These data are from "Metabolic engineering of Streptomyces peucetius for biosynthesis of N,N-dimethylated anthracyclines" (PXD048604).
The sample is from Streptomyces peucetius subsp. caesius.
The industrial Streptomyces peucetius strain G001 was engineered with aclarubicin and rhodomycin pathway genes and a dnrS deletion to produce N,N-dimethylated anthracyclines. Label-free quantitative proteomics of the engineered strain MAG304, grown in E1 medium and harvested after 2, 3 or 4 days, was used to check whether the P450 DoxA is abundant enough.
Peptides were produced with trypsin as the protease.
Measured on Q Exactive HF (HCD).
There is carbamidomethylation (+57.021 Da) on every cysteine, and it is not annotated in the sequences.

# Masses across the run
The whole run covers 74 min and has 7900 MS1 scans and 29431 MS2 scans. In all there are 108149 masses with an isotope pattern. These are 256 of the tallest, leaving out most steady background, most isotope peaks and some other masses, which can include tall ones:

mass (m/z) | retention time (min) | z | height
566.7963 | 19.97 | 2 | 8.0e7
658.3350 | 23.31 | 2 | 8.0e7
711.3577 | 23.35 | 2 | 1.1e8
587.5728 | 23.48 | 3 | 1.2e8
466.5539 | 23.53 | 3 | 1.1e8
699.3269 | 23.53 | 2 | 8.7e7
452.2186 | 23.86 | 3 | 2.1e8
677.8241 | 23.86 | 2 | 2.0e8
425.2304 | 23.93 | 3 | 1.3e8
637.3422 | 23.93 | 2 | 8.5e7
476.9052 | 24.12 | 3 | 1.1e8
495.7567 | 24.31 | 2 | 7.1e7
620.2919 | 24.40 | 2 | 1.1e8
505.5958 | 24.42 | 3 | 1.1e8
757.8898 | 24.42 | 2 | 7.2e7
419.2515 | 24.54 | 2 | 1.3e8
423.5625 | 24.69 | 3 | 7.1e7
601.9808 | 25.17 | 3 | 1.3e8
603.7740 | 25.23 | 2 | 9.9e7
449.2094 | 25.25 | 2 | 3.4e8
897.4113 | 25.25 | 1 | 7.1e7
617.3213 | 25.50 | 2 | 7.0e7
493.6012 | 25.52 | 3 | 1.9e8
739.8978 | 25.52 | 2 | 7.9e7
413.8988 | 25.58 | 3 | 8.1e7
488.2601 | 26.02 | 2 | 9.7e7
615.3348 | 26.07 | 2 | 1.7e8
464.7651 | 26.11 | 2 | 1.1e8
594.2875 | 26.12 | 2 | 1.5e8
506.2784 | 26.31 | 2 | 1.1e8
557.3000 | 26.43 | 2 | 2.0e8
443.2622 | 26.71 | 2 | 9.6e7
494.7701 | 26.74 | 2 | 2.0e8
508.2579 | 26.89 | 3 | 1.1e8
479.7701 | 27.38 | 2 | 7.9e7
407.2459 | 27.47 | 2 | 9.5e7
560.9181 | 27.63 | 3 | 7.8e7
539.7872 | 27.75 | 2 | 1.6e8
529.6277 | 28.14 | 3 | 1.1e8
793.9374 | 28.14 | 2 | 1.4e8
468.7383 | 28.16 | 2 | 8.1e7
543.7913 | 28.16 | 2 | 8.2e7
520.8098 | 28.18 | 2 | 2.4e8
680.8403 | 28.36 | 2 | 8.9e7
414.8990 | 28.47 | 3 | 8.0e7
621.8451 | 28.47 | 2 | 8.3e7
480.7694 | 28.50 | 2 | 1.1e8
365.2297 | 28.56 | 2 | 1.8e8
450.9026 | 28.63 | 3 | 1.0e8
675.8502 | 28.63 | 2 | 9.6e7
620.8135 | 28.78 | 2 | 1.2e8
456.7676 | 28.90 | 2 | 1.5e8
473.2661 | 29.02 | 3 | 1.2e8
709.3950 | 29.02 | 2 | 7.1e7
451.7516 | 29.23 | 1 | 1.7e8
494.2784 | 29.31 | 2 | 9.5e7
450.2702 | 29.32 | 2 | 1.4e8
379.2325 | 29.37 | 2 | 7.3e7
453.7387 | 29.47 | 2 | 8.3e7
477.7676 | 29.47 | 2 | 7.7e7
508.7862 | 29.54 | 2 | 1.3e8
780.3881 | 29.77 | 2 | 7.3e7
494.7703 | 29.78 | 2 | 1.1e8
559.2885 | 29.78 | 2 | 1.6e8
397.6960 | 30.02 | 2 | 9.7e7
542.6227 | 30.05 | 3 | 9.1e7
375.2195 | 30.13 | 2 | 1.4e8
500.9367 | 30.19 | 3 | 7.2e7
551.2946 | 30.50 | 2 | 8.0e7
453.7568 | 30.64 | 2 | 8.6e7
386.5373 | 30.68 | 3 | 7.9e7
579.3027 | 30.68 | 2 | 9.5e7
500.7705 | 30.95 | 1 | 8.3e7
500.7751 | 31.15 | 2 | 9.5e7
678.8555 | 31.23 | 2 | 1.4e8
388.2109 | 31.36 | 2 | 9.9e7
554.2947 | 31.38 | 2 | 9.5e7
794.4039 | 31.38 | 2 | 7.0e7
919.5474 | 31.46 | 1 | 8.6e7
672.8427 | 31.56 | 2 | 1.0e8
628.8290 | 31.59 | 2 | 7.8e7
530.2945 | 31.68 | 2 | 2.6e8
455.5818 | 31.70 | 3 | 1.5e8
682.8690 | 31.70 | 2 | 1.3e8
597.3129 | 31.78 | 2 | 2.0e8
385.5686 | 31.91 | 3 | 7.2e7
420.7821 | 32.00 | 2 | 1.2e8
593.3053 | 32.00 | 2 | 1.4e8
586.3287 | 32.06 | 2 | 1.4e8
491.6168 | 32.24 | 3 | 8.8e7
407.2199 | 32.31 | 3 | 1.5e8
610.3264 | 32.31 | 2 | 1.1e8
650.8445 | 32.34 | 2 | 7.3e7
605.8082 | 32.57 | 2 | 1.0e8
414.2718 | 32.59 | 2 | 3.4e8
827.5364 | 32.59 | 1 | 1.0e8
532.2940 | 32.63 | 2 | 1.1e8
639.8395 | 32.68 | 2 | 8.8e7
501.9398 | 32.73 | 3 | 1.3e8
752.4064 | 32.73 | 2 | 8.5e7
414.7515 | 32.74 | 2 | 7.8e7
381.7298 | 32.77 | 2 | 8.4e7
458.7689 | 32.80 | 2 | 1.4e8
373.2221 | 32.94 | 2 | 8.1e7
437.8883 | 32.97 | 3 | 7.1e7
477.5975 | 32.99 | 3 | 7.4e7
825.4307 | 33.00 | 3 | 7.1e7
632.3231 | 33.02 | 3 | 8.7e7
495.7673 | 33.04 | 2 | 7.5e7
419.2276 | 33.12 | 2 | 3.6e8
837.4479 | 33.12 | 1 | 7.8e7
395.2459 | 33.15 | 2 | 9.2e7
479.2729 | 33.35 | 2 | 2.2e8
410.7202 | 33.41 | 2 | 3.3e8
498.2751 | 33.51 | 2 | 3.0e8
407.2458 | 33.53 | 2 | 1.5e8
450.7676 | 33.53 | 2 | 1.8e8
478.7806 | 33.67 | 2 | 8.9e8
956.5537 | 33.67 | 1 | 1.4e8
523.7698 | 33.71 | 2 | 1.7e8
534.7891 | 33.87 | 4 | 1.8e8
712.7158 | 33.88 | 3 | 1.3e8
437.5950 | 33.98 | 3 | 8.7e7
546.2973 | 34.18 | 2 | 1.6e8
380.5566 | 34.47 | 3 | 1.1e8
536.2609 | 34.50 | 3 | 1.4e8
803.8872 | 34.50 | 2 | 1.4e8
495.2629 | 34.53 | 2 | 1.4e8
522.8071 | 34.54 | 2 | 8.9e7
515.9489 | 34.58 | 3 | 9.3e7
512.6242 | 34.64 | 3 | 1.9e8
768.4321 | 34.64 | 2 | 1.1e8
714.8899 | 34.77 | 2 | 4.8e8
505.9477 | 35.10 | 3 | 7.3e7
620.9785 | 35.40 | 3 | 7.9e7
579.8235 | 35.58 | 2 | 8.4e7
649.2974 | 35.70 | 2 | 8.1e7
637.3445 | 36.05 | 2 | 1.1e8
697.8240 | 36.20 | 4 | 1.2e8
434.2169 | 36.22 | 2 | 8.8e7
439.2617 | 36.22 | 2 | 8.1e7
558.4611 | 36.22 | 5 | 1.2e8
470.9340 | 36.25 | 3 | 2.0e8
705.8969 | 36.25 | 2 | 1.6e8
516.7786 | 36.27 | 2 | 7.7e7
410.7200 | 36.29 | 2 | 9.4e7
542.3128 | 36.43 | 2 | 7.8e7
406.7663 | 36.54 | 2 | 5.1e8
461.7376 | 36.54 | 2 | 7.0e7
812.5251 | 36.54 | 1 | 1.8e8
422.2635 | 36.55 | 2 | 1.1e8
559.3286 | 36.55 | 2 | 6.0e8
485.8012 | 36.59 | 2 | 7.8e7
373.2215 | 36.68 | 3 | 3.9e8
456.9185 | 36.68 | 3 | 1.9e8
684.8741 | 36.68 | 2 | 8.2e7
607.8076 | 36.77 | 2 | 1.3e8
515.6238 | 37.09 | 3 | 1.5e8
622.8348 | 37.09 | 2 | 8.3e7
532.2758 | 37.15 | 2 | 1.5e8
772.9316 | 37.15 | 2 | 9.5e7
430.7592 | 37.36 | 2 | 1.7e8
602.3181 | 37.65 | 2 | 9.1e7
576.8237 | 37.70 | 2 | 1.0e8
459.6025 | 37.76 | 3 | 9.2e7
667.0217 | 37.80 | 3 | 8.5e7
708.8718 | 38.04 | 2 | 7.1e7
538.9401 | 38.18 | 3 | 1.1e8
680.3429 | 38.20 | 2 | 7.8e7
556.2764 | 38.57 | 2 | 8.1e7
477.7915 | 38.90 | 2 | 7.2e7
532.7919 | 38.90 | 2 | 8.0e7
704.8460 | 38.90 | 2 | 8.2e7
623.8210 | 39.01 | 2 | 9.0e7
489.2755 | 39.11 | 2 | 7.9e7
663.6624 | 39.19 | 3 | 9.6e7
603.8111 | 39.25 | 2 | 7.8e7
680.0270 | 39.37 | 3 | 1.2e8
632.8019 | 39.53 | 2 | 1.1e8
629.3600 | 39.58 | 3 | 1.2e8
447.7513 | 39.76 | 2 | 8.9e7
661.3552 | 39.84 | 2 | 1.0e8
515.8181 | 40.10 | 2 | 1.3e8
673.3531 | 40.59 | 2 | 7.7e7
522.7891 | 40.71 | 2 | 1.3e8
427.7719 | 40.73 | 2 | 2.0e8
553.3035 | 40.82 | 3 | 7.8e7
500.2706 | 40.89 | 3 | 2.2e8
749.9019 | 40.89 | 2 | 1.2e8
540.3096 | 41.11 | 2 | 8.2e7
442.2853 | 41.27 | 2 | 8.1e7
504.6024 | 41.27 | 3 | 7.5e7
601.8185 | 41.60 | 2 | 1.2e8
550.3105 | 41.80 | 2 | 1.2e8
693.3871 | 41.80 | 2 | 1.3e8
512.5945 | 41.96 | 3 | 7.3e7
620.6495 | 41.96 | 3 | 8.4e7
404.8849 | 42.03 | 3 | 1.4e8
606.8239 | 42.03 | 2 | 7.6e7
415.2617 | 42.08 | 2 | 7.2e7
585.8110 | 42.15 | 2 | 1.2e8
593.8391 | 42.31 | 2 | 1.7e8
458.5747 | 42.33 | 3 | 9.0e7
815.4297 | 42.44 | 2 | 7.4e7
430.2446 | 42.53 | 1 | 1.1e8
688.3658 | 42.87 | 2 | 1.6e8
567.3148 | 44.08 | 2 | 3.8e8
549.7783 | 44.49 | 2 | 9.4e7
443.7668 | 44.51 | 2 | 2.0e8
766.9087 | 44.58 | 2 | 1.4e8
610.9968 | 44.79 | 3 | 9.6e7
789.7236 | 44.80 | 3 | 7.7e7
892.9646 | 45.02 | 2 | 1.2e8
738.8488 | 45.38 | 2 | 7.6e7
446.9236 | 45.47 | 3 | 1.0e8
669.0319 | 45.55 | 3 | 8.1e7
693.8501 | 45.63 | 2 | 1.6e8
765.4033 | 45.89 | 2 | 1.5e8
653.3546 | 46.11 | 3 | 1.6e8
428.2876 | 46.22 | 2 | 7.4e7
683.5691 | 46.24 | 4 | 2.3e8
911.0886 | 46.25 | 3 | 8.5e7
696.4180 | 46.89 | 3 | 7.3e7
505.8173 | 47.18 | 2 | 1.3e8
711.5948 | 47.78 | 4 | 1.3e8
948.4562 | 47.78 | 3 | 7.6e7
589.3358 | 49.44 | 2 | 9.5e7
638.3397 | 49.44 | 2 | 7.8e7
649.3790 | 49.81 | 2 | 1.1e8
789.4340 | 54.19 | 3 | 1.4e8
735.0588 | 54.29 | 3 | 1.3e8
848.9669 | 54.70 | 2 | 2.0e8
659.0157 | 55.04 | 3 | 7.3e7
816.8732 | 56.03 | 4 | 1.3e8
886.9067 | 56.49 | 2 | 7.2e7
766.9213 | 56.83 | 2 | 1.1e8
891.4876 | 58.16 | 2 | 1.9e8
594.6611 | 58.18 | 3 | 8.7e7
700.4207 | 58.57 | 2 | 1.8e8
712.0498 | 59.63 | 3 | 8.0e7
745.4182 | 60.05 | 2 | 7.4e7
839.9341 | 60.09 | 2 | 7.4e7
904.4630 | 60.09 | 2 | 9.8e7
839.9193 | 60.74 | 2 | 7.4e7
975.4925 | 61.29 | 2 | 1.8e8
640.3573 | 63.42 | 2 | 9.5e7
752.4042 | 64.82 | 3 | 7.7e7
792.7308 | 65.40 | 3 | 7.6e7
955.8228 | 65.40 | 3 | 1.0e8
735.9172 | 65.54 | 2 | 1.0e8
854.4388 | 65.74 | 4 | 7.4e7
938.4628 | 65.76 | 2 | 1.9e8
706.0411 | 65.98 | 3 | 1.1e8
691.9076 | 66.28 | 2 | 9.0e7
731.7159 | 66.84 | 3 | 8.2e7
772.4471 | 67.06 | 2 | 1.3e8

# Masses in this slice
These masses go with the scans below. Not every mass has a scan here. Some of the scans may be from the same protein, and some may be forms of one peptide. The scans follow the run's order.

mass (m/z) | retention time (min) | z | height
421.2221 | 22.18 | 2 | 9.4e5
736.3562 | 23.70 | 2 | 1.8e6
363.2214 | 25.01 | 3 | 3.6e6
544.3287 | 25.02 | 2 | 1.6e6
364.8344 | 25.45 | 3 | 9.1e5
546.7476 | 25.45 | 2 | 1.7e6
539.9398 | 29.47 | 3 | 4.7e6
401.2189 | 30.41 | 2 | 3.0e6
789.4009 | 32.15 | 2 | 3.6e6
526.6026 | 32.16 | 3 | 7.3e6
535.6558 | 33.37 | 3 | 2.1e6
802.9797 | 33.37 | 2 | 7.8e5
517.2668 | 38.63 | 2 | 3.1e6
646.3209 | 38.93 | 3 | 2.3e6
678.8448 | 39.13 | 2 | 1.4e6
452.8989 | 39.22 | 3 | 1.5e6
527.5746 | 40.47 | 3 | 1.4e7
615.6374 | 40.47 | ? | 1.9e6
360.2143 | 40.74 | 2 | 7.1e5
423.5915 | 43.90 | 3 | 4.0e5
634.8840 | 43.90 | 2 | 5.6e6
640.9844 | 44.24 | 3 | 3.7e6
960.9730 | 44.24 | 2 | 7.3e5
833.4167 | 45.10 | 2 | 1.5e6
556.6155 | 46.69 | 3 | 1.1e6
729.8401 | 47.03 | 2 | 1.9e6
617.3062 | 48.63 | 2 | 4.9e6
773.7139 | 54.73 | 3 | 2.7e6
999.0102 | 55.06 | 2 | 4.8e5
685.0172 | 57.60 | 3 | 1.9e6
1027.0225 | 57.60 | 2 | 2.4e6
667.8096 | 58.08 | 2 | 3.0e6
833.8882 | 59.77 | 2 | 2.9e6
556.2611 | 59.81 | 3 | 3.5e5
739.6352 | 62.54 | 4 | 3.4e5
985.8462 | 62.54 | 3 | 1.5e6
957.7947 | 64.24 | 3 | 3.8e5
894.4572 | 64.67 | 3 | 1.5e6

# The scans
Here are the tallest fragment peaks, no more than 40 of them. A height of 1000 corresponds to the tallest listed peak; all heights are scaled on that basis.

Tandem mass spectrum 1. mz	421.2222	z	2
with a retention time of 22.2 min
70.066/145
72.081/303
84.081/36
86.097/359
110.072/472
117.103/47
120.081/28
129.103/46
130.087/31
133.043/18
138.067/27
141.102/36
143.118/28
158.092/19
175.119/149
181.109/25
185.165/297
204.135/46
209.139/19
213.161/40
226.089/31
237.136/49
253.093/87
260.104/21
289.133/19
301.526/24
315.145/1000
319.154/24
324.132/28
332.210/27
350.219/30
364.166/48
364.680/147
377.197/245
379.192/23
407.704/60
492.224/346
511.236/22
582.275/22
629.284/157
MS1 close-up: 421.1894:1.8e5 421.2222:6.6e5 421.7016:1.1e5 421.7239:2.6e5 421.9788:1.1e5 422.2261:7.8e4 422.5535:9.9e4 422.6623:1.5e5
Call: unknown

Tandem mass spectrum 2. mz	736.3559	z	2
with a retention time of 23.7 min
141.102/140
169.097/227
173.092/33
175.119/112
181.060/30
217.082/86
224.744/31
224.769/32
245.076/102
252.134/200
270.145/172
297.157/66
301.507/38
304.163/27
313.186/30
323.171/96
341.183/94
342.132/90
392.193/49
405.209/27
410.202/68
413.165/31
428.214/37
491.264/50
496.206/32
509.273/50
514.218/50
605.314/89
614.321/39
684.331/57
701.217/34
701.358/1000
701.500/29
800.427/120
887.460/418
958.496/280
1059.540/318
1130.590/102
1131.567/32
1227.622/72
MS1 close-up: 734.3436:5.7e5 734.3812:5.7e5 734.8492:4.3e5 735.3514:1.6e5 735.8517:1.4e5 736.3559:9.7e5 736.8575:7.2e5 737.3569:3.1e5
Call: DEPATASVPAQTER
Confidence in the match: confident
Peak identities: 175.119 is y1 | 304.163 is y2 | 405.209 is y3 | 701.358 is y6 | 800.427 is y7 | 887.460 is y8 | 958.496 is y9 | 1059.540 is y10 | 1130.590 is y11 | 1227.622 is y12 | 614.321 is y12^2 | 245.076 is b2 | 342.132 is b3 | 413.165 is b4 | 514.218 is b5 | 684.331 is y6-NH3 | 605.314 is y12-H2O^2 | 496.206 is b5-H2O | 217.082 is a2 | 141.102 is int. PA-CO | 169.097 is int. PA | 173.092 is int. AT | 252.134 is int. PAT-H2O | 270.145 is int. PAT | 297.157 is int. PAQ | 341.183 is int. PATA | 428.214 is int. PATAS

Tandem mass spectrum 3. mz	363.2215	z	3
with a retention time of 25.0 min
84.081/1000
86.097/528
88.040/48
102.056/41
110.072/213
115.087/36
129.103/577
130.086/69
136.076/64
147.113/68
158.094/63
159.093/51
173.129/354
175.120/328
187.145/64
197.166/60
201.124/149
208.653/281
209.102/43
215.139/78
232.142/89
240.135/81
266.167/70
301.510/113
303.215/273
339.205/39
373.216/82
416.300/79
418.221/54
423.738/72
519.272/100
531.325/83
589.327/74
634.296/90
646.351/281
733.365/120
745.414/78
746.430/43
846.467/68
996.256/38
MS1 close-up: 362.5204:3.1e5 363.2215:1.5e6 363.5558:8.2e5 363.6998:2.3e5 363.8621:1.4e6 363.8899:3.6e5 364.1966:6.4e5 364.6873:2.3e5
Call: KLTVDDLKR
Confidence in the match: confident
Source protein: Pyruvate dehydrogenase E1 component (aceE, A0ABY6I4J5)
Peak identities: 175.120 is y1 | 303.215 is y2 | 416.300 is y3 | 208.653 is y3^2 | 531.325 is y4 | 266.167 is y4^2 | 646.351 is y5 | 745.414 is y6 | 373.216 is y6^2 | 846.467 is y7 | 423.738 is y7^2 | 158.094 is y1-NH3 | 84.081 is immonium K-NH3 | 86.097 is immonium L/I | 88.040 is immonium D
Probable second peptide in the scan: VEKVDTWGR (3+, m/z 363.86): 232.142 is y2 | 418.221 is y3 | 519.272 is y4 | 634.296 is y5 | 733.365 is y6

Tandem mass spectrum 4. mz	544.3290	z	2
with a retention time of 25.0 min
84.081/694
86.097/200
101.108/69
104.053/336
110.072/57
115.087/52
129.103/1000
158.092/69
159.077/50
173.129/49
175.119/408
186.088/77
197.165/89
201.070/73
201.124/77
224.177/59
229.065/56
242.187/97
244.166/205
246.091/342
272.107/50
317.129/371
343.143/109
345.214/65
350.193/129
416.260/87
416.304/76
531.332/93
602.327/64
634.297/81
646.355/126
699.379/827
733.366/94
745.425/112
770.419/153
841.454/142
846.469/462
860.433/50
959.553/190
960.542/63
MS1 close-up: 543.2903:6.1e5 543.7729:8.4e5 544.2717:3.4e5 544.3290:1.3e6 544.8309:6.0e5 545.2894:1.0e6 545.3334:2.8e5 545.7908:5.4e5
The same neutral mass as scan 3, in a different charge state and at about the same time. Shared peaks include scan 3's y1, y3, y4, y5, y6 and y7.
Call: KLTVDDLKR
Confidence in the match: confident
Source protein: Pyruvate dehydrogenase E1 component (aceE, A0ABY6I4J5)
Peak identities: 175.119 is y1 | 416.304 is y3 | 531.332 is y4 | 646.355 is y5 | 745.425 is y6 | 846.469 is y7 | 959.553 is y8 | 242.187 is b2 | 158.092 is y1-NH3 | 224.177 is b2-H2O | 101.108 is a1 | 84.081 is immonium K-NH3 | 86.097 is immonium L/I

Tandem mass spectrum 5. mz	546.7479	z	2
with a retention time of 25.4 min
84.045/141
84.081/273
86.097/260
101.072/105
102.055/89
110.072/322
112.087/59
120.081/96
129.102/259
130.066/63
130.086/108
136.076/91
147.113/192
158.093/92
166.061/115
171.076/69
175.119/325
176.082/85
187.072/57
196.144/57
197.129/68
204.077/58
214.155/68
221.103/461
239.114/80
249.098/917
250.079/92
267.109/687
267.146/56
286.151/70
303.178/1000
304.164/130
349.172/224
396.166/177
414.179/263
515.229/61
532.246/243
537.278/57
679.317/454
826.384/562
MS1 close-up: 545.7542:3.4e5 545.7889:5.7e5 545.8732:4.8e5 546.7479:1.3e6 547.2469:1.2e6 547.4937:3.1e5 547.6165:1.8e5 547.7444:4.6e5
Call: EHFFGGDQR
Confidence in the match: confident
Source protein: Pyruvate dehydrogenase E1 component (aceE, A0ABY6I4J5)
Peak identities: 175.119 is y1 | 303.178 is y2 | 532.246 is y5 | 679.317 is y6 | 826.384 is y7 | 267.109 is b2 | 414.179 is b3 | 158.093 is y1-NH3 | 286.151 is y2-NH3 | 249.098 is b2-H2O | 396.166 is b3-H2O | 102.055 is a1 | 239.114 is a2 | 84.045 is immonium E-H2O | 101.072 is immonium Q | 110.072 is immonium H | 112.087 is immonium R-NH3 | 120.081 is immonium F

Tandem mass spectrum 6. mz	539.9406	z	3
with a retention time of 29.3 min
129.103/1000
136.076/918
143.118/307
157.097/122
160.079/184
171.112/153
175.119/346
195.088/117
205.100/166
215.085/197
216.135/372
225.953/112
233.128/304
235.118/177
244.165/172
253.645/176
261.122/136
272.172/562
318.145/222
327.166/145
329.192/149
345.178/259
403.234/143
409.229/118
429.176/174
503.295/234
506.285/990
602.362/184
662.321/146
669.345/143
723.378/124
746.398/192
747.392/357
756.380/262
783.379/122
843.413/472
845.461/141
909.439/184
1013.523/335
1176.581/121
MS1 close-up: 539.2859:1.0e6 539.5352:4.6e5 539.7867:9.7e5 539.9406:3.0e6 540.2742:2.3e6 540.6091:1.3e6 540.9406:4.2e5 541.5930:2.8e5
Call: SKEPYGLSSYPHPR
Confidence in the match: confident
Source protein: Pyruvate dehydrogenase E1 component (aceE, A0ABY6I4J5)
Peak identities: 175.119 is y1 | 272.172 is y2 | 409.229 is y3 | 506.285 is y4 | 253.645 is y4^2 | 669.345 is y5 | 756.380 is y6 | 843.413 is y7 | 1013.523 is y9 | 1176.581 is y10 | 216.135 is b2 | 345.178 is b3 | 662.321 is b6 | 327.166 is b3-H2O | 143.118 is int. GL-CO | 171.112 is int. GL | 233.128 is int. PY-CO | 235.118 is int. PH | 261.122 is int. PY | 318.145 is int. PYG | 136.076 is immonium Y

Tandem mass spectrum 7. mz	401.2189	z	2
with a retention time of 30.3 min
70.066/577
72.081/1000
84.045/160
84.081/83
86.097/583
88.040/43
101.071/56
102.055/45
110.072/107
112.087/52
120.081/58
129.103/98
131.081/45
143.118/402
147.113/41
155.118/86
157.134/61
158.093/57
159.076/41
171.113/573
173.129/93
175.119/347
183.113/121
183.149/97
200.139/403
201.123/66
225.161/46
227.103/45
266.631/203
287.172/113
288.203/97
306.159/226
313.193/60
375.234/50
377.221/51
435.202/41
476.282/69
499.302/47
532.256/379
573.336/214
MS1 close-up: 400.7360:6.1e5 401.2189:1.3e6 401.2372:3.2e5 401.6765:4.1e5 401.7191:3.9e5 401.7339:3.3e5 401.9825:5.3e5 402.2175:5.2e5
Call: VAVPEMR
Confidence in the match: confident
Source protein: Pyruvate dehydrogenase E1 component (aceE, A0ABY6I4J5)
Peak identities: 175.119 is y1 | 306.159 is y2 | 435.202 is y3 | 532.256 is y4 | 266.631 is y4^2 | 171.113 is b2 | 158.093 is y1-NH3 | 143.118 is a2 | 227.103 is int. PE | 70.066 is immonium P | 72.081 is immonium V | 84.045 is immonium E-H2O | 102.055 is immonium E | 112.087 is immonium R-NH3

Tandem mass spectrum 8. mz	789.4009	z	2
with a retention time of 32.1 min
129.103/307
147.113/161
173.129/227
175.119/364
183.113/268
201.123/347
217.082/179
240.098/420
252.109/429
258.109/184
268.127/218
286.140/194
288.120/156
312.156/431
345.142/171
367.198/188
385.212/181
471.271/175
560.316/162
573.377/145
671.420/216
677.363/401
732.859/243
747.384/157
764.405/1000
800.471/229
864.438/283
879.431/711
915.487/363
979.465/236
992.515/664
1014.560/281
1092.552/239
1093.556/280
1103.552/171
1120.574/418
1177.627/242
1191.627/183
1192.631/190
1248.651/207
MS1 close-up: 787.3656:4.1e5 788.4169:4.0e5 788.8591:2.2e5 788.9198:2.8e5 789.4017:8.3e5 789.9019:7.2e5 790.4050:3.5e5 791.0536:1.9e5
Call: LSEQQLDGFRQEK
Confidence in the match: confident
Source protein: Pyruvate dehydrogenase E1 component (aceE, A0ABY6I4J5)
Peak identities: 147.113 is y1 | 560.316 is y4 | 764.405 is y6 | 879.431 is y7 | 992.515 is y8 | 1120.574 is y9 | 732.859 is y12^2 | 201.123 is b2 | 129.103 is y1-H2O | 747.384 is y6-NH3 | 1103.552 is y9-NH3 | 183.113 is b2-H2O | 312.156 is b3-H2O | 173.129 is a2 | 217.082 is int. SE | 240.098 is int. EQ-H2O | 258.109 is int. EQ | 286.140 is int. LDG | 345.142 is int. SEQ

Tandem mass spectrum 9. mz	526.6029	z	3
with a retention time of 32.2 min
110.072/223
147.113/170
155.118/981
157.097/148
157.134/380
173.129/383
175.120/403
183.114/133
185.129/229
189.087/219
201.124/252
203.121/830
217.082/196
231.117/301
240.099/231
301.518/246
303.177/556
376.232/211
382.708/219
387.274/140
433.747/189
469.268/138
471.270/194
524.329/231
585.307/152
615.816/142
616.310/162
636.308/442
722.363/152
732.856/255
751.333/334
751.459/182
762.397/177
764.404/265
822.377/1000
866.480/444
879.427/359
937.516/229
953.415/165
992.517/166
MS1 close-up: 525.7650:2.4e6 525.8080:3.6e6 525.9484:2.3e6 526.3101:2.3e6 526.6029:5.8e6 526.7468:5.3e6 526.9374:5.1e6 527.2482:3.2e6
Same neutral mass as scan 8, at another charge and at about the same time. The peaks in common include scan 8's b2, y1, y6, y7, y8 and y12^2.
Call: LSEQQLDGFRQEK
Confidence in the match: confident
Source protein: Pyruvate dehydrogenase E1 component (aceE, A0ABY6I4J5)
Peak identities: 147.113 is y1 | 764.404 is y6 | 382.708 is y6^2 | 879.427 is y7 | 992.517 is y8 | 732.856 is y12^2 | 201.124 is b2 | 615.816 is y10-H2O^2 | 616.310 is y10-NH3^2 | 183.114 is b2-H2O | 173.129 is a2
Probable second peptide in the scan: VMADFADGAR (2+, m/z 526.75): 175.120 is y1 | 231.117 is b2 | 303.177 is y3 | 636.308 is y6 | 751.333 is y7 | 822.377 is y8 | 953.415 is y9

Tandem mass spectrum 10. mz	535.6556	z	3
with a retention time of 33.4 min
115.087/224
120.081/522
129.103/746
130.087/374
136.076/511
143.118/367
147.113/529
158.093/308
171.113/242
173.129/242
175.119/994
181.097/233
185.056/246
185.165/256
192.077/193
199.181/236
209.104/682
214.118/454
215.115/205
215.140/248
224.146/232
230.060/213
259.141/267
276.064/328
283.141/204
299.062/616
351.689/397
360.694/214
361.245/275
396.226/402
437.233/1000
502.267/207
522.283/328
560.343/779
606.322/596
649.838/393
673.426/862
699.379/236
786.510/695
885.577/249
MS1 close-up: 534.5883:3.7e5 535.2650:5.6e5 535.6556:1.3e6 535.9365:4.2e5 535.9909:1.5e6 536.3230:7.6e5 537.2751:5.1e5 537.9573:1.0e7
Call: AHKGQPTVILAQTIK
Confidence in the match: confident
Source protein: Pyruvate dehydrogenase E1 component (aceE, A0ABY6I4J5)
Peak identities: 147.113 is y1 | 361.245 is y3 | 560.343 is y5 | 673.426 is y6 | 786.510 is y7 | 885.577 is y8 | 209.104 is b2 | 522.283 is b5 | 360.694 is b7^2 | 129.103 is y1-H2O | 130.087 is y1-NH3 | 351.689 is b7-H2O^2 | 283.141 is int. GQP

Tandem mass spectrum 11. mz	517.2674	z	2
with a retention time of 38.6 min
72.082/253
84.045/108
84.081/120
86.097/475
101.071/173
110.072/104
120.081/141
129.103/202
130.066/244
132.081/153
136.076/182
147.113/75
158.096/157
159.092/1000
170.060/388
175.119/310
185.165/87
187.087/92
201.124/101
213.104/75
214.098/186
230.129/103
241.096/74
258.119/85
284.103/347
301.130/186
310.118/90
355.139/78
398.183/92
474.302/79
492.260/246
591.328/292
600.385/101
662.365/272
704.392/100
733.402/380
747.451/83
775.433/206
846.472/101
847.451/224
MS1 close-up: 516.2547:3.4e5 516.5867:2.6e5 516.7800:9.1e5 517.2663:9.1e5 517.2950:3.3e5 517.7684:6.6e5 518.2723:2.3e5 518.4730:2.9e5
Call: WNAAVMVSR
Confidence in the match: confident
Source protein: Pyruvate dehydrogenase E1 component (aceE, A0ABY6I4J5)
Peak identities: 175.119 is y1 | 492.260 is y4 | 591.328 is y5 | 662.365 is y6 | 733.402 is y7 | 847.451 is y8 | 301.130 is b2 | 284.103 is b2-NH3 | 355.139 is b3-NH3 | 72.082 is immonium V | 159.092 is immonium W

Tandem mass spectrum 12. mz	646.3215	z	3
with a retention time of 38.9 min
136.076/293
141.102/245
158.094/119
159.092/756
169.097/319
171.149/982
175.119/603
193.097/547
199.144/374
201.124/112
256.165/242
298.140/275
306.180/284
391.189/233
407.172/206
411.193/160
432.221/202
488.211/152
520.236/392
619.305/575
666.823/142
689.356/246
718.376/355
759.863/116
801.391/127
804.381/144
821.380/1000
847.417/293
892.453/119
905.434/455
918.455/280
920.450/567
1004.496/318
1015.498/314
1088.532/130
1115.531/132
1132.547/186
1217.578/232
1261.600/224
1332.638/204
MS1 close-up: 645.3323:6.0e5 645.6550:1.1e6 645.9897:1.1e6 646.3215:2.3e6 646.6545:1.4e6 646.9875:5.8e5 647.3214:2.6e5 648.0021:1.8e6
Call: VVGYWAEQVTDEKGAER
Confidence in the match: confident
Peak identities: 175.119 is y1 | 432.221 is y4 | 689.356 is y6 | 804.381 is y7 | 905.434 is y8 | 1004.496 is y9 | 1132.547 is y10 | 1261.600 is y11 | 1332.638 is y12 | 666.823 is y12^2 | 759.863 is y13^2 | 199.144 is b2 | 256.165 is b3 | 158.094 is y1-NH3 | 1015.498 is b9-NH3 | 171.149 is a2 | 201.124 is int. VT | 407.172 is int. GYW | 136.076 is immonium Y | 159.092 is immonium W

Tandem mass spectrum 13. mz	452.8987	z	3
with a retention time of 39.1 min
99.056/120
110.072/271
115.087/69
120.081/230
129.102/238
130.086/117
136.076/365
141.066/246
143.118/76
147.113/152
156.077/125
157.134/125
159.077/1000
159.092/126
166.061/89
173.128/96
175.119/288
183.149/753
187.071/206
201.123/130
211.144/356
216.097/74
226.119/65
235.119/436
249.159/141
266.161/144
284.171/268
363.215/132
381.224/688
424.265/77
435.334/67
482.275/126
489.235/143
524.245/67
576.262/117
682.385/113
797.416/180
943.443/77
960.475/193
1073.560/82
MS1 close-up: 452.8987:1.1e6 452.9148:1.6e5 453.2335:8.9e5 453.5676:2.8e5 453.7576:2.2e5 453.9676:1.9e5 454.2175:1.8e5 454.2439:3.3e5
Call: DAPLYDSLTPHK
Confidence in the match: confident
Peak identities: 147.113 is y1 | 284.171 is y2 | 381.224 is y3 | 482.275 is y4 | 682.385 is y6 | 797.416 is y7 | 960.475 is y8 | 1073.560 is y9 | 187.071 is b2 | 129.102 is y1-H2O | 130.086 is y1-NH3 | 266.161 is y2-H2O | 363.215 is y3-H2O | 943.443 is y8-NH3 | 159.077 is a2 | 173.128 is int. SL-CO | 183.149 is int. PL-CO | 201.123 is int. SL | 211.144 is int. PL | 235.119 is int. PH | 489.235 is int. PLYD | 110.072 is immonium H | 136.076 is immonium Y

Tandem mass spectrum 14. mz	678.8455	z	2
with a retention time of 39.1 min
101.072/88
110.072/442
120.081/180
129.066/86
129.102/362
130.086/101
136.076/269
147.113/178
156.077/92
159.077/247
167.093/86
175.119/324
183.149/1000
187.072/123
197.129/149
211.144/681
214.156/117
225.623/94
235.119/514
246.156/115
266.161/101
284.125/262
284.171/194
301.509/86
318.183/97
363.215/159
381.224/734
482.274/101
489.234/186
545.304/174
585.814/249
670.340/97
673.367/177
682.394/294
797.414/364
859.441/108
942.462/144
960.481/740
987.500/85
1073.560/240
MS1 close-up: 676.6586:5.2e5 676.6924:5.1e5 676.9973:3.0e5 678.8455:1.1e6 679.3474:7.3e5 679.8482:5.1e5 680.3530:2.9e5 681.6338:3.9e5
The same neutral mass as scan 13, in a different charge state and at about the same time. Recurring here: scan 13's y1, y2, y3, y4, y6, y7, y8 and y9.
Call: DAPLYDSLTPHK
Confidence in the match: confident
Peak identities: 147.113 is y1 | 284.171 is y2 | 381.224 is y3 | 482.274 is y4 | 682.394 is y6 | 797.414 is y7 | 960.481 is y8 | 1073.560 is y9 | 585.814 is y10^2 | 187.072 is b2 | 284.125 is b3 | 129.102 is y1-H2O | 130.086 is y1-NH3 | 266.161 is y2-H2O | 363.215 is y3-H2O | 942.462 is y8-H2O | 159.077 is a2 | 670.340 is precursor-NH3^2 | 183.149 is int. PL-CO | 211.144 is int. PL | 235.119 is int. PH | 489.234 is int. PLYD | 110.072 is immonium H | 136.076 is immonium Y

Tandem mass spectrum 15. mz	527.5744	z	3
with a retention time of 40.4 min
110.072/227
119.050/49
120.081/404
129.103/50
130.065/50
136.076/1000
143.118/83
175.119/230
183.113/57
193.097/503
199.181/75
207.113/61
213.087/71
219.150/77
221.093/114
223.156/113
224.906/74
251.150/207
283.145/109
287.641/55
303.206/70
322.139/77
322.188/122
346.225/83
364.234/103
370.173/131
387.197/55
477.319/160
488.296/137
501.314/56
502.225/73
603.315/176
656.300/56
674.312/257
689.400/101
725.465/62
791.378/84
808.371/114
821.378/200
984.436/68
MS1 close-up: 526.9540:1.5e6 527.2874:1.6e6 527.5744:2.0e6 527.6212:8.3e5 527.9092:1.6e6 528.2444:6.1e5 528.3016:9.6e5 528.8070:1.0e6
Call: no reliable match
Seems to contain ions of: HLIIPDVGMDGQKR (3+, m/z 526.95): 175.119 is y1 | 251.150 is b2 | 364.234 is b3 | 477.319 is b4 | 488.296 is y4 | 689.400 is b6 | 791.378 is y7

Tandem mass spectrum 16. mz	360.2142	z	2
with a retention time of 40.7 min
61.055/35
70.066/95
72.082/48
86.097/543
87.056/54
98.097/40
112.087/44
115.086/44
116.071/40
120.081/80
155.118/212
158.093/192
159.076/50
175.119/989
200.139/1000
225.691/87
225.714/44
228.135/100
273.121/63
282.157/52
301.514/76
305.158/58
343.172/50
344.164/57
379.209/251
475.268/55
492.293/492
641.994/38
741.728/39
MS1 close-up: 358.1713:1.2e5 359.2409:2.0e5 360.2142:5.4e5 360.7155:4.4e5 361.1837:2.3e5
Call: unidentified

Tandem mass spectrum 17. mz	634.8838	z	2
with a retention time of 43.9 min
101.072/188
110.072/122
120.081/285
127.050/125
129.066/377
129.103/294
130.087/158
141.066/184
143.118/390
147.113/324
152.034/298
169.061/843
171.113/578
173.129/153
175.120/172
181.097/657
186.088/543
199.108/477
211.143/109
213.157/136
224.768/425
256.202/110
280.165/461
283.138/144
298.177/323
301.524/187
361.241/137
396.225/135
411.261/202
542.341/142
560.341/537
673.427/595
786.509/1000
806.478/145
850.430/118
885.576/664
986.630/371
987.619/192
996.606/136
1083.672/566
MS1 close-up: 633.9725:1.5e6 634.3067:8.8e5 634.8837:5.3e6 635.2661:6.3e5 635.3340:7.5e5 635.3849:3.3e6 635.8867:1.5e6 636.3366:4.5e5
Relative to scan 10, the neutral mass is about 336.19 Da lighter. The peaks in common include that scan's y1, y3, y5, y6, y7 and y8. Moved by the same mass: that scan's b5 to 186.088 (b2 here).
Call: GQPTVILAQTIK
Confidence in the match: confident
Source protein: Pyruvate dehydrogenase E1 component (aceE, A0ABY6I4J5)
Peak identities: 147.113 is y1 | 361.241 is y3 | 560.341 is y5 | 673.427 is y6 | 786.509 is y7 | 885.576 is y8 | 986.630 is y9 | 1083.672 is y10 | 542.341 is y10^2 | 186.088 is b2 | 283.138 is b3 | 129.103 is y1-H2O | 130.087 is y1-NH3 | 169.061 is b2-NH3 | 171.113 is int. PT-CO | 181.097 is int. PT-H2O | 199.108 is int. PT | 280.165 is int. PTV-H2O | 298.177 is int. PTV | 411.261 is int. PTVI | 101.072 is immonium Q

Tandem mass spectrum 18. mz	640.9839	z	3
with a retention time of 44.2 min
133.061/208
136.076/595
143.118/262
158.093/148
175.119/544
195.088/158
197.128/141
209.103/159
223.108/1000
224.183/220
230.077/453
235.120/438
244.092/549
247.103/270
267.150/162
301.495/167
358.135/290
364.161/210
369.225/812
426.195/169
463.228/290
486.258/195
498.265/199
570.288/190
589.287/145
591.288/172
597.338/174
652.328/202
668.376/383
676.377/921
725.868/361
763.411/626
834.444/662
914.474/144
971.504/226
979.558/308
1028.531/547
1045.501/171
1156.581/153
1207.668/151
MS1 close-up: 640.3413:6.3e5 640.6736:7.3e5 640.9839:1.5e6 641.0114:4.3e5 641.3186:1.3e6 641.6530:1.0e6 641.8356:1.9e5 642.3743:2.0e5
Call: GGDQIFFQGHASPGIYAR
Confidence in the match: confident
Source protein: Pyruvate dehydrogenase E1 component (aceE, A0ABY6I4J5)
Peak identities: 175.119 is y1 | 676.377 is y6 | 763.411 is y7 | 834.444 is y8 | 971.504 is y9 | 486.258 is y9^2 | 1028.531 is y10 | 1156.581 is y11 | 652.328 is y12^2 | 725.868 is y13^2 | 230.077 is b3 | 358.135 is b4 | 158.093 is y1-NH3 | 570.288 is y11-NH3^2 | 195.088 is int. GH | 209.103 is int. HA | 244.092 is int. DQ | 136.076 is immonium Y

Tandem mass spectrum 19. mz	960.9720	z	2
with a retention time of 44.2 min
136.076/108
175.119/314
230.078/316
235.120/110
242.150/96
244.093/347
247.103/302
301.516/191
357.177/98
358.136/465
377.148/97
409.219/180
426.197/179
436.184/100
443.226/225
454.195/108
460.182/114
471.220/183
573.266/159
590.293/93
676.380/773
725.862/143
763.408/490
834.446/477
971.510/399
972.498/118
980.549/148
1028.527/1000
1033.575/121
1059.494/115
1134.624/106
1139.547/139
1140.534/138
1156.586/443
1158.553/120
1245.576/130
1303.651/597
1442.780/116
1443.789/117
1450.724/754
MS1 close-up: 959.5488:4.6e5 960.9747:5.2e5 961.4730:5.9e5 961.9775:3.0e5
The same neutral mass as scan 18, in a different charge state and at about the same time. Shared peaks include scan 18's y1, y6, y7, y8, y9, y10, y11 and y13^2.
Call: GGDQIFFQGHASPGIYAR
Confidence in the match: confident
Source protein: Pyruvate dehydrogenase E1 component (aceE, A0ABY6I4J5)
Peak identities: 175.119 is y1 | 409.219 is y3 | 676.380 is y6 | 763.408 is y7 | 834.446 is y8 | 971.510 is y9 | 1028.527 is y10 | 1156.586 is y11 | 1303.651 is y12 | 1450.724 is y13 | 725.862 is y13^2 | 230.078 is b3 | 358.136 is b4 | 471.220 is b5 | 1245.576 is b12 | 1139.547 is y11-NH3 | 454.195 is b5-NH3 | 1140.534 is b11-H2O | 443.226 is a5 | 242.150 is int. QI | 244.093 is int. DQ | 357.177 is int. DQI | 136.076 is immonium Y

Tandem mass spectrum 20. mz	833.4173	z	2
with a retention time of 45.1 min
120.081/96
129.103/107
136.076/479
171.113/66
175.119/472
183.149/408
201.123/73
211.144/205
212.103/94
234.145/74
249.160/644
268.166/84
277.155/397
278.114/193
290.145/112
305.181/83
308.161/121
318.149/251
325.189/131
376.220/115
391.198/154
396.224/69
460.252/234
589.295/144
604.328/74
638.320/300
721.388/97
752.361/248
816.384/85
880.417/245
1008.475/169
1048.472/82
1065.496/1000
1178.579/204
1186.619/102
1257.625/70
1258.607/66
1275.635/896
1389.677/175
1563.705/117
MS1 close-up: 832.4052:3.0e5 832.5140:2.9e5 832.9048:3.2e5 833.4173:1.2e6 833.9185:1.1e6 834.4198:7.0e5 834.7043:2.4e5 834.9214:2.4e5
Call: IYNPLGQQYEAVDR
Confidence in the match: confident
Source protein: Pyruvate dehydrogenase E1 component (aceE, A0ABY6I4J5)
Peak identities: 175.119 is y1 | 290.145 is y2 | 460.252 is y4 | 589.295 is y5 | 752.361 is y6 | 880.417 is y7 | 1008.475 is y8 | 1065.496 is y9 | 1178.579 is y10 | 1275.635 is y11 | 638.320 is y11^2 | 1389.677 is y12 | 277.155 is b2 | 391.198 is b3 | 1048.472 is y9-NH3 | 1257.625 is y11-H2O | 1258.607 is y11-NH3 | 249.160 is a2 | 171.113 is int. LG | 183.149 is int. PL-CO | 211.144 is int. PL | 212.103 is int. NP | 268.166 is int. PLG | 278.114 is int. YN | 325.189 is int. NPL | 396.224 is int. PLGQ | 136.076 is immonium Y

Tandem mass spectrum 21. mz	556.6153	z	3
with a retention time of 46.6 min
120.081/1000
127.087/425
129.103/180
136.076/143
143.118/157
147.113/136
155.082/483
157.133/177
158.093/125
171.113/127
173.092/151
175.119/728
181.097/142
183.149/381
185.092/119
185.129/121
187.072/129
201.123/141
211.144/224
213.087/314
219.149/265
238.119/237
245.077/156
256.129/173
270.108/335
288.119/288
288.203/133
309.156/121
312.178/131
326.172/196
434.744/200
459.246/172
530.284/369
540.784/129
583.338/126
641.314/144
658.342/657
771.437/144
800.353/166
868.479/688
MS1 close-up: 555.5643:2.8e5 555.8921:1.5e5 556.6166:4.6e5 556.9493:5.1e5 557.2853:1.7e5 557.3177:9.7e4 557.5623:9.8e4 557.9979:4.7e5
Call: GPTAGFGPDPIQAFHR
Confidence in the match: confident
Peak identities: 175.119 is y1 | 312.178 is y2 | 459.246 is y3 | 530.284 is y4 | 658.342 is y5 | 868.479 is y7 | 434.744 is y7^2 | 540.784 is y9^2 | 155.082 is b2 | 256.129 is b3 | 800.353 is b9 | 158.093 is y1-NH3 | 641.314 is y5-NH3 | 238.119 is b3-H2O | 309.156 is b4-H2O | 127.087 is a2 | 173.092 is int. TA | 183.149 is int. PI-CO | 185.092 is int. PD-CO | 211.144 is int. PI | 213.087 is int. PD | 270.108 is int. GPD | 326.172 is int. DPI | 120.081 is immonium F

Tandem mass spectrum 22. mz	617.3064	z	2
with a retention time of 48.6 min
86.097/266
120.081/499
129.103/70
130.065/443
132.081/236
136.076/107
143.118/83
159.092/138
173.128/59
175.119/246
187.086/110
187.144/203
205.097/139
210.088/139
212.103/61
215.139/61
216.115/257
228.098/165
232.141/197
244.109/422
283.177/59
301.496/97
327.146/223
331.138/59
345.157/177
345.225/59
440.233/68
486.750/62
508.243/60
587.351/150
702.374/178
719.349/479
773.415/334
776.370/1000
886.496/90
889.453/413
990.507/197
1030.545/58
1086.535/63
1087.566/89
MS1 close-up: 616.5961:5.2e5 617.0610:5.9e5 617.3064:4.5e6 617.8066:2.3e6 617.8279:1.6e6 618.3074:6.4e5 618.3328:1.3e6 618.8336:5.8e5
Call: GWTLGPNFEGR
Confidence in the match: confident
Source protein: Pyruvate dehydrogenase E1 component (aceE, A0ABY6I4J5)
Peak identities: 175.119 is y1 | 232.141 is y2 | 719.349 is y6 | 776.370 is y7 | 889.453 is y8 | 990.507 is y9 | 244.109 is b2 | 345.157 is b3 | 486.750 is y9-H2O^2 | 327.146 is b3-H2O | 440.233 is b4-H2O | 216.115 is a2 | 187.144 is int. TL-CO | 212.103 is int. PN | 215.139 is int. TL | 86.097 is immonium L/I | 120.081 is immonium F | 159.092 is immonium W
Probable second peptide in the scan: FGGSLADLEAVR (2+, m/z 617.83): 205.097 is b2 | 345.225 is y3 | 587.351 is y5 | 773.415 is y7 | 886.496 is y8

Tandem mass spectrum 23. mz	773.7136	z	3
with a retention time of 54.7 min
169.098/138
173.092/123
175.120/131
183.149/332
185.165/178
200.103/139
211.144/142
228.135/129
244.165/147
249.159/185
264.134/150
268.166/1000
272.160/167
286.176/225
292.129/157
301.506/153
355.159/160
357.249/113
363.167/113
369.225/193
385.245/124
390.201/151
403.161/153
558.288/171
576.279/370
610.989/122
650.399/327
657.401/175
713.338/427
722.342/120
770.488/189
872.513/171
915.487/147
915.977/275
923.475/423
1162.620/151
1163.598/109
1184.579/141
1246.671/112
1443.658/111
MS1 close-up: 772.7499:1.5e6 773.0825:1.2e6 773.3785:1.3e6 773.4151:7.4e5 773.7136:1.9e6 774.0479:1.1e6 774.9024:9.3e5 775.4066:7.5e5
Call: ATLVQYAGASGDFNPIHWNEK isolated at M+1
Confidence in the match: probable
Peak identities: 390.201 is y3 | 576.279 is y4 | 713.338 is y5 | 923.475 is y7 | 1184.579 is y9 | 1443.658 is y12 | 722.342 is y12^2 | 173.092 is b2 | 286.176 is b3 | 385.245 is b4 | 268.166 is b3-H2O | 357.249 is a4 | 200.103 is int. AGA | 292.129 is int. YAG | 363.167 is int. QYA

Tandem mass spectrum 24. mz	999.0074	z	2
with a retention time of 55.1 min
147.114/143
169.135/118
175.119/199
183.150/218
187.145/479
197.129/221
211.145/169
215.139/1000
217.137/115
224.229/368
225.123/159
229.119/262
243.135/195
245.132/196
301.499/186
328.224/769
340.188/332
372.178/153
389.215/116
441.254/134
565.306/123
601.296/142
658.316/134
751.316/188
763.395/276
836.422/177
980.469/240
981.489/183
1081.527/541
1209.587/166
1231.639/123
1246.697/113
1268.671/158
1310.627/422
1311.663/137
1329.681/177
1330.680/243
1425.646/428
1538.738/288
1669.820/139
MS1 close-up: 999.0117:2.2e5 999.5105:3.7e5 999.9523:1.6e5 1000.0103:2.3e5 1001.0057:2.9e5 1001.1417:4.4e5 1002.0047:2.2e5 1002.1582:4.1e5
Call: TLLMLDTQTGSAAENLYR
Confidence in the match: confident
Peak identities: 175.119 is y1 | 565.306 is y4 | 836.422 is y7 | 980.469 is y9 | 1081.527 is y10 | 1209.587 is y11 | 1310.627 is y12 | 1425.646 is y13 | 1538.738 is y14 | 215.139 is b2 | 328.224 is b3 | 197.129 is b2-H2O | 441.254 is b4-H2O | 187.145 is a2 | 217.137 is int. LM-CO | 229.119 is int. LD | 245.132 is int. LM

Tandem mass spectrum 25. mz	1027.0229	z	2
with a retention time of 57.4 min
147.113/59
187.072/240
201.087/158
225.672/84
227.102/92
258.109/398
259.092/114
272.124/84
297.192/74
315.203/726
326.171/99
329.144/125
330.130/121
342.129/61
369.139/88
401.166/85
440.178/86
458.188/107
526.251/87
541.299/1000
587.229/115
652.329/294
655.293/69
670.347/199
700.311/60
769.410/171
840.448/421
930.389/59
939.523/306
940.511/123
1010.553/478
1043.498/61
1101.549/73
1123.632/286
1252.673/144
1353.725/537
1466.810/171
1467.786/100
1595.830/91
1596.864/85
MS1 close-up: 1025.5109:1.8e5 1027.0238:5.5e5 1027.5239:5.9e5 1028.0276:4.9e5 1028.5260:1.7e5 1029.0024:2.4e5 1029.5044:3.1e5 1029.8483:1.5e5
Call: GEAAEEITEIAVAVEPEPAK
Confidence in the match: confident
Peak identities: 147.113 is y1 | 315.203 is y3 | 541.299 is y5 | 670.347 is y6 | 769.410 is y7 | 840.448 is y8 | 939.523 is y9 | 1010.553 is y10 | 1123.632 is y11 | 1252.673 is y12 | 1353.725 is y13 | 1466.810 is y14 | 187.072 is b2 | 258.109 is b3 | 329.144 is b4 | 458.188 is b5 | 587.229 is b6 | 700.311 is b7 | 1043.498 is b10 | 297.192 is y3-H2O | 652.329 is y6-H2O | 440.178 is b5-H2O | 201.087 is int. EA | 227.102 is int. EP | 259.092 is int. EE | 272.124 is int. EAA | 326.171 is int. VEP | 330.130 is int. AEE | 401.166 is int. EAAE

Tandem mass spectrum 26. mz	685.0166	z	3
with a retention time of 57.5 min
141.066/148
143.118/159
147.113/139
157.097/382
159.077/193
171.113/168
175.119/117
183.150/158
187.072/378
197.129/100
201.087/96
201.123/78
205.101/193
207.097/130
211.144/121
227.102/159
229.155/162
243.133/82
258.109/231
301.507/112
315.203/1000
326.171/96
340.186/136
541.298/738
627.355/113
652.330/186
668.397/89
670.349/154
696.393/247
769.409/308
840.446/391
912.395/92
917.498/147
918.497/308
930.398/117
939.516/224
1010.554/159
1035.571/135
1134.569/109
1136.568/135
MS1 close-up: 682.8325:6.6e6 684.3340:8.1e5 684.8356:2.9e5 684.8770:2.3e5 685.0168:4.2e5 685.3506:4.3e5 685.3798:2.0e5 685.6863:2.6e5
Same neutral mass as scan 25, at another charge and at about the same time. Recurring here: that scan's b3, y1, y3, y5, y7, y8, y9 and y10.
Call: GEAAEEITEIAVAVEPEPAK
Confidence in the match: confident
Peak identities: 147.113 is y1 | 315.203 is y3 | 541.298 is y5 | 769.409 is y7 | 840.446 is y8 | 939.516 is y9 | 1010.554 is y10 | 187.072 is b2 | 258.109 is b3 | 930.398 is b9 | 201.123 is y2-NH3 | 652.330 is y6-H2O | 912.395 is b9-H2O | 159.077 is a2 | 143.118 is int. AV-CO | 171.113 is int. AV | 201.087 is int. EA | 227.102 is int. EP | 243.133 is int. EI | 326.171 is int. VEP

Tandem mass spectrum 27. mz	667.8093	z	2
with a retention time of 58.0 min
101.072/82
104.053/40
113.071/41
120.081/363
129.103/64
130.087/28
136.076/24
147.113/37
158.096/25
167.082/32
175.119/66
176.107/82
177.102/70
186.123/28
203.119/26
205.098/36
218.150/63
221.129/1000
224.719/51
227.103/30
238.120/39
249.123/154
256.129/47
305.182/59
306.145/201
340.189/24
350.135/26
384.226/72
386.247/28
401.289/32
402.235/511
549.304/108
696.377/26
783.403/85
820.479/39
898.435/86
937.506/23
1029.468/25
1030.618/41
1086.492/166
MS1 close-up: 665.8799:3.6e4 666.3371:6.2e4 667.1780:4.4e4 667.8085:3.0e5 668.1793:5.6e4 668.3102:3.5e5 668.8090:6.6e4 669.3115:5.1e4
Call: TFGMDSFFPSAK
Confidence in the match: confident
Source protein: Pyruvate dehydrogenase E1 component (aceE, A0ABY6I4J5)
Peak identities: 147.113 is y1 | 218.150 is y2 | 305.182 is y3 | 402.235 is y4 | 549.304 is y5 | 696.377 is y6 | 783.403 is y7 | 898.435 is y8 | 1029.468 is y9 | 1086.492 is y10 | 249.123 is b2 | 306.145 is b3 | 129.103 is y1-H2O | 130.087 is y1-NH3 | 384.226 is y4-H2O | 221.129 is a2 | 177.102 is int. FG-CO | 205.098 is int. FG | 238.120 is int. PSA-H2O | 256.129 is int. PSA | 350.135 is int. DSF | 104.053 is immonium M | 120.081 is immonium F

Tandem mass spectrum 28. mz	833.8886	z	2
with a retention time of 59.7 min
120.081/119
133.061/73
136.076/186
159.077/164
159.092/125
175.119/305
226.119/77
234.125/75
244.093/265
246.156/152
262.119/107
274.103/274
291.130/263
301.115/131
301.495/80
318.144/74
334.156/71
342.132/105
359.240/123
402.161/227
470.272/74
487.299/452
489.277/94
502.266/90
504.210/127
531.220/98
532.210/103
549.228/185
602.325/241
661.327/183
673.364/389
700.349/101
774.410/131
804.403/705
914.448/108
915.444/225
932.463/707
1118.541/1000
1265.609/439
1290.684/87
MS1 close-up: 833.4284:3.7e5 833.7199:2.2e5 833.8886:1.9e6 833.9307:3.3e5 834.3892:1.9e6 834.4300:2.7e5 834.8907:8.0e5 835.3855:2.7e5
Call: TGDQFWQMADQLAR
Confidence in the match: confident
Source protein: Pyruvate dehydrogenase E1 component (aceE, A0ABY6I4J5)
Peak identities: 175.119 is y1 | 246.156 is y2 | 359.240 is y3 | 487.299 is y4 | 602.325 is y5 | 673.364 is y6 | 804.403 is y7 | 932.463 is y8 | 1118.541 is y9 | 1265.609 is y10 | 159.077 is b2 | 274.103 is b3 | 402.161 is b4 | 549.228 is b5 | 470.272 is y4-NH3 | 914.448 is y8-H2O | 531.220 is b5-H2O | 244.093 is int. DQ | 301.115 is int. GDQ | 334.156 is int. FW | 120.081 is immonium F | 159.092 is immonium W

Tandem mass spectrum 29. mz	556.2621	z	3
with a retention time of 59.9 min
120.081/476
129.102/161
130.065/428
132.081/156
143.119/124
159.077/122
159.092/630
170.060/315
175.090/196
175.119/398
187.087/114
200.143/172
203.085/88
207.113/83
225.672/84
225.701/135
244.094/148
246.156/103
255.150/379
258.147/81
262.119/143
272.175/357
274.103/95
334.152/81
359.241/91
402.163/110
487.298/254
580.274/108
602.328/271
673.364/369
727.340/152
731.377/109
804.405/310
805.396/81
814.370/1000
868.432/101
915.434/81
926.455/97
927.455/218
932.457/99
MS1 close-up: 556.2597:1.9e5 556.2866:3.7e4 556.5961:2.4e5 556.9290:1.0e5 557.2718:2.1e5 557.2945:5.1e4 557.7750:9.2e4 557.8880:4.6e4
The same neutral mass as scan 28, at another charge and at about the same time. The peaks in common include that scan's y1, y2, y3, y4, y5, y6, y7 and y8.
Call: TGDQFWQMADQLAR
Confidence in the match: confident
Source protein: Pyruvate dehydrogenase E1 component (aceE, A0ABY6I4J5)
Peak identities: 175.119 is y1 | 246.156 is y2 | 359.241 is y3 | 487.298 is y4 | 602.328 is y5 | 673.364 is y6 | 804.405 is y7 | 932.457 is y8 | 159.077 is b2 | 274.103 is b3 | 402.163 is b4 | 915.434 is y8-NH3 | 175.090 is int. MA-CO | 203.085 is int. MA | 244.094 is int. DQ | 120.081 is immonium F | 159.092 is immonium W

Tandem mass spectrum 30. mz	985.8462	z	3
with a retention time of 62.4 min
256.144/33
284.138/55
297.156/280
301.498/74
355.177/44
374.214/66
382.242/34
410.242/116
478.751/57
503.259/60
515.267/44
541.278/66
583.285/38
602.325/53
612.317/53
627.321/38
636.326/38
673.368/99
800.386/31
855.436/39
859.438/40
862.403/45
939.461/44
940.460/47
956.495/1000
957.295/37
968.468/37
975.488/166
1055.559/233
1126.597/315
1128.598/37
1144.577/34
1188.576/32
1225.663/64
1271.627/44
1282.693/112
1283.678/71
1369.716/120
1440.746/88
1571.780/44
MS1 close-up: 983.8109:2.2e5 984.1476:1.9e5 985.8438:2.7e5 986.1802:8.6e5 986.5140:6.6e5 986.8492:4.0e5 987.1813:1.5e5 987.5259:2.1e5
Call: FKQGEQGSIPAQIMASGVAVPWAVEAQR
Confidence in the match: confident
Source protein: Pyruvate dehydrogenase E1 component (aceE, A0ABY6I4J5)
Peak identities: 374.214 is y3 | 503.259 is y4 | 602.325 is y5 | 673.368 is y6 | 859.438 is y7 | 956.495 is y8 | 478.751 is y8^2 | 1055.559 is y9 | 1126.597 is y10 | 1225.663 is y11 | 1282.693 is y12 | 1369.716 is y13 | 1440.746 is y14 | 1571.780 is y15 | 862.403 is b8 | 975.488 is b9 | 1271.627 is b12 | 636.326 is b12^2 | 939.461 is y8-NH3 | 627.321 is b12-H2O^2 | 256.144 is int. PW-CO | 284.138 is int. PW | 297.156 is int. PAQ | 355.177 is int. PWA | 541.278 is int. PAQIM | 583.285 is int. PWAVE | 612.317 is int. PAQIMA | 940.460 is y8-NH3+i

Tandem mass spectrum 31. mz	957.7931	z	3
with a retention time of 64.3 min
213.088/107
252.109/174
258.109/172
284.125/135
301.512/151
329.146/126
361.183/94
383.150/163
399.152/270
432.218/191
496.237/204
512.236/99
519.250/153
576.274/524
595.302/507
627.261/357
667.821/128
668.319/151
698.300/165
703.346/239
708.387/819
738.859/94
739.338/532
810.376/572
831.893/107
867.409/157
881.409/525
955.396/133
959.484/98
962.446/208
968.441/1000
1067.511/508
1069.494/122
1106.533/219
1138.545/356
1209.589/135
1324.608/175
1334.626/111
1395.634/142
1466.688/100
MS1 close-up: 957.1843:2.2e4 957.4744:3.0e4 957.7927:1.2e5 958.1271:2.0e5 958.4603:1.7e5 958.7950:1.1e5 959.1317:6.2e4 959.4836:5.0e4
Call: NHMLVLPDADLDAAADAAVSAAYGSAGER
Confidence in the match: confident
Source protein: methylmalonate-semialdehyde dehydrogenase (CoA acylating) (mmsA, A0ABY6I621)
Peak identities: 361.183 is y3 | 432.218 is y4 | 519.250 is y5 | 576.274 is y6 | 739.338 is y7 | 810.376 is y8 | 881.409 is y9 | 968.441 is y10 | 1067.511 is y11 | 1138.545 is y12 | 1209.589 is y13 | 1324.608 is y14 | 1395.634 is y15 | 1466.688 is y16 | 252.109 is b2 | 383.150 is b3 | 496.237 is b4 | 595.302 is b5 | 708.387 is b6 | 1106.533 is b10 | 1334.626 is b12 | 667.821 is b12^2 | 703.346 is b13^2 | 738.859 is b14^2 | 831.893 is b16^2 | 867.409 is b17^2 | 213.088 is int. PD | 258.109 is int. DAA | 284.125 is int. PDA | 329.146 is int. DAAA | 399.152 is int. PDAD | 512.236 is int. PDADL | 627.261 is int. PDADLD | 668.319 is b12^2+i

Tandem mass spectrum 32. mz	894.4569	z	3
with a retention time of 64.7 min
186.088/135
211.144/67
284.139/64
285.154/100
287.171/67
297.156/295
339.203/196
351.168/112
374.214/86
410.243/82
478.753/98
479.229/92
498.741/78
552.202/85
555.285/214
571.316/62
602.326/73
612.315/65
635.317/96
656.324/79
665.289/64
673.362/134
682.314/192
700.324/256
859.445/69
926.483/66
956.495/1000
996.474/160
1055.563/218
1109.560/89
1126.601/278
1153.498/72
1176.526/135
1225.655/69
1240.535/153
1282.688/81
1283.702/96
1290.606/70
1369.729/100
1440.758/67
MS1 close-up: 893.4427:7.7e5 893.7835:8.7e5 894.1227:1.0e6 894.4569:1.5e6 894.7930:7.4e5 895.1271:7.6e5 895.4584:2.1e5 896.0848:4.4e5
Call: QGEQGSIPAQIMASGVAVPWAVEAQR isolated at M+1
Confidence in the match: confident
Source protein: Pyruvate dehydrogenase E1 component (aceE, A0ABY6I4J5)
Peak identities: 374.214 is y3 | 602.326 is y5 | 673.362 is y6 | 859.445 is y7 | 956.495 is y8 | 478.753 is y8^2 | 1055.563 is y9 | 1126.601 is y10 | 1282.688 is y12 | 1369.729 is y13 | 1440.758 is y14 | 186.088 is b2 | 700.324 is b7 | 996.474 is b10 | 1109.560 is b11 | 555.285 is y10-NH3^2 | 682.314 is b7-H2O | 211.144 is int. IP | 284.139 is int. PW | 297.156 is int. PAQ | 410.243 is int. IPAQ | 612.315 is int. PAQIMA | 1283.702 is y12+i

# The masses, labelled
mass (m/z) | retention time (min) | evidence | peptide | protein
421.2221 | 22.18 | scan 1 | unknown | -
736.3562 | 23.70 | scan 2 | DEPATASVPAQTER | -
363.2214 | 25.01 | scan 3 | KLTVDDLKR | aceE
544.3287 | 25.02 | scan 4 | KLTVDDLKR | aceE
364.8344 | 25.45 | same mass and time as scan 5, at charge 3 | EHFFGGDQR | aceE
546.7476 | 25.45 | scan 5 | EHFFGGDQR | aceE
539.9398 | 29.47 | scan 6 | SKEPYGLSSYPHPR | aceE
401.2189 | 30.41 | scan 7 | VAVPEMR | aceE
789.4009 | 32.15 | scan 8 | LSEQQLDGFRQEK | aceE
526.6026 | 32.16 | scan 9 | LSEQQLDGFRQEK | aceE
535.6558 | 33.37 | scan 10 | AHKGQPTVILAQTIK | aceE
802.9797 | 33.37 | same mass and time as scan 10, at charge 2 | AHKGQPTVILAQTIK | aceE
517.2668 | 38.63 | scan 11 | WNAAVMVSR | aceE
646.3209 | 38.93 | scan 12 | VVGYWAEQVTDEKGAER | -
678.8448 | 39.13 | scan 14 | DAPLYDSLTPHK | -
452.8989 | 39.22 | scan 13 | DAPLYDSLTPHK | -
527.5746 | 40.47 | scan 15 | unknown | -
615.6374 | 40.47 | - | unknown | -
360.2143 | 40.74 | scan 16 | unknown | -
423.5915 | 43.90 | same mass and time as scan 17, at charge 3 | GQPTVILAQTIK | aceE
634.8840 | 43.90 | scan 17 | GQPTVILAQTIK | aceE
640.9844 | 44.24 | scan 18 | GGDQIFFQGHASPGIYAR | aceE
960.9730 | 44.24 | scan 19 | GGDQIFFQGHASPGIYAR | aceE
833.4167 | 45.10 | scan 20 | IYNPLGQQYEAVDR | aceE
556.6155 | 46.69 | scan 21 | GPTAGFGPDPIQAFHR | -
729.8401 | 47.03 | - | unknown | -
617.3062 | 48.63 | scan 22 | GWTLGPNFEGR | aceE
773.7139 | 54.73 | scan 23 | ATLVQYAGASGDFNPIHWNEK isolated at M+1 | -
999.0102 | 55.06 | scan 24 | TLLMLDTQTGSAAENLYR | -
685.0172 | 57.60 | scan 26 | GEAAEEITEIAVAVEPEPAK | -
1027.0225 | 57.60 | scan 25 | GEAAEEITEIAVAVEPEPAK | -
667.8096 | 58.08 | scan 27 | TFGMDSFFPSAK | aceE
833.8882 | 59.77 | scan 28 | TGDQFWQMADQLAR | aceE
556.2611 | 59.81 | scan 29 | TGDQFWQMADQLAR | aceE
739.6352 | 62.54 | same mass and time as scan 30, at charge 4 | FKQGEQGSIPAQIMASGVAVPWAVEAQR | aceE
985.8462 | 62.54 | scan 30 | FKQGEQGSIPAQIMASGVAVPWAVEAQR | aceE
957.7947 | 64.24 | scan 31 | NHMLVLPDADLDAAADAAVSAAYGSAGER | mmsA
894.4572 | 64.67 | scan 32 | QGEQGSIPAQIMASGVAVPWAVEAQR isolated at M+1 | aceE

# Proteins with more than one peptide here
- Scans 3, 4, 5, 6, 7, 8, 9, 10, 11, 17, 18, 19, 20, 22, 27, 28, 29, 30 and 32: 15 peptides of Pyruvate dehydrogenase E1 component (aceE, A0ABY6I4J5). These scans cover residues 62-68, 100-108, 146-163, 170-196, 350-358, 393-418, 426-434, 542-567, 624-637 and 734-761 of its 910 residues.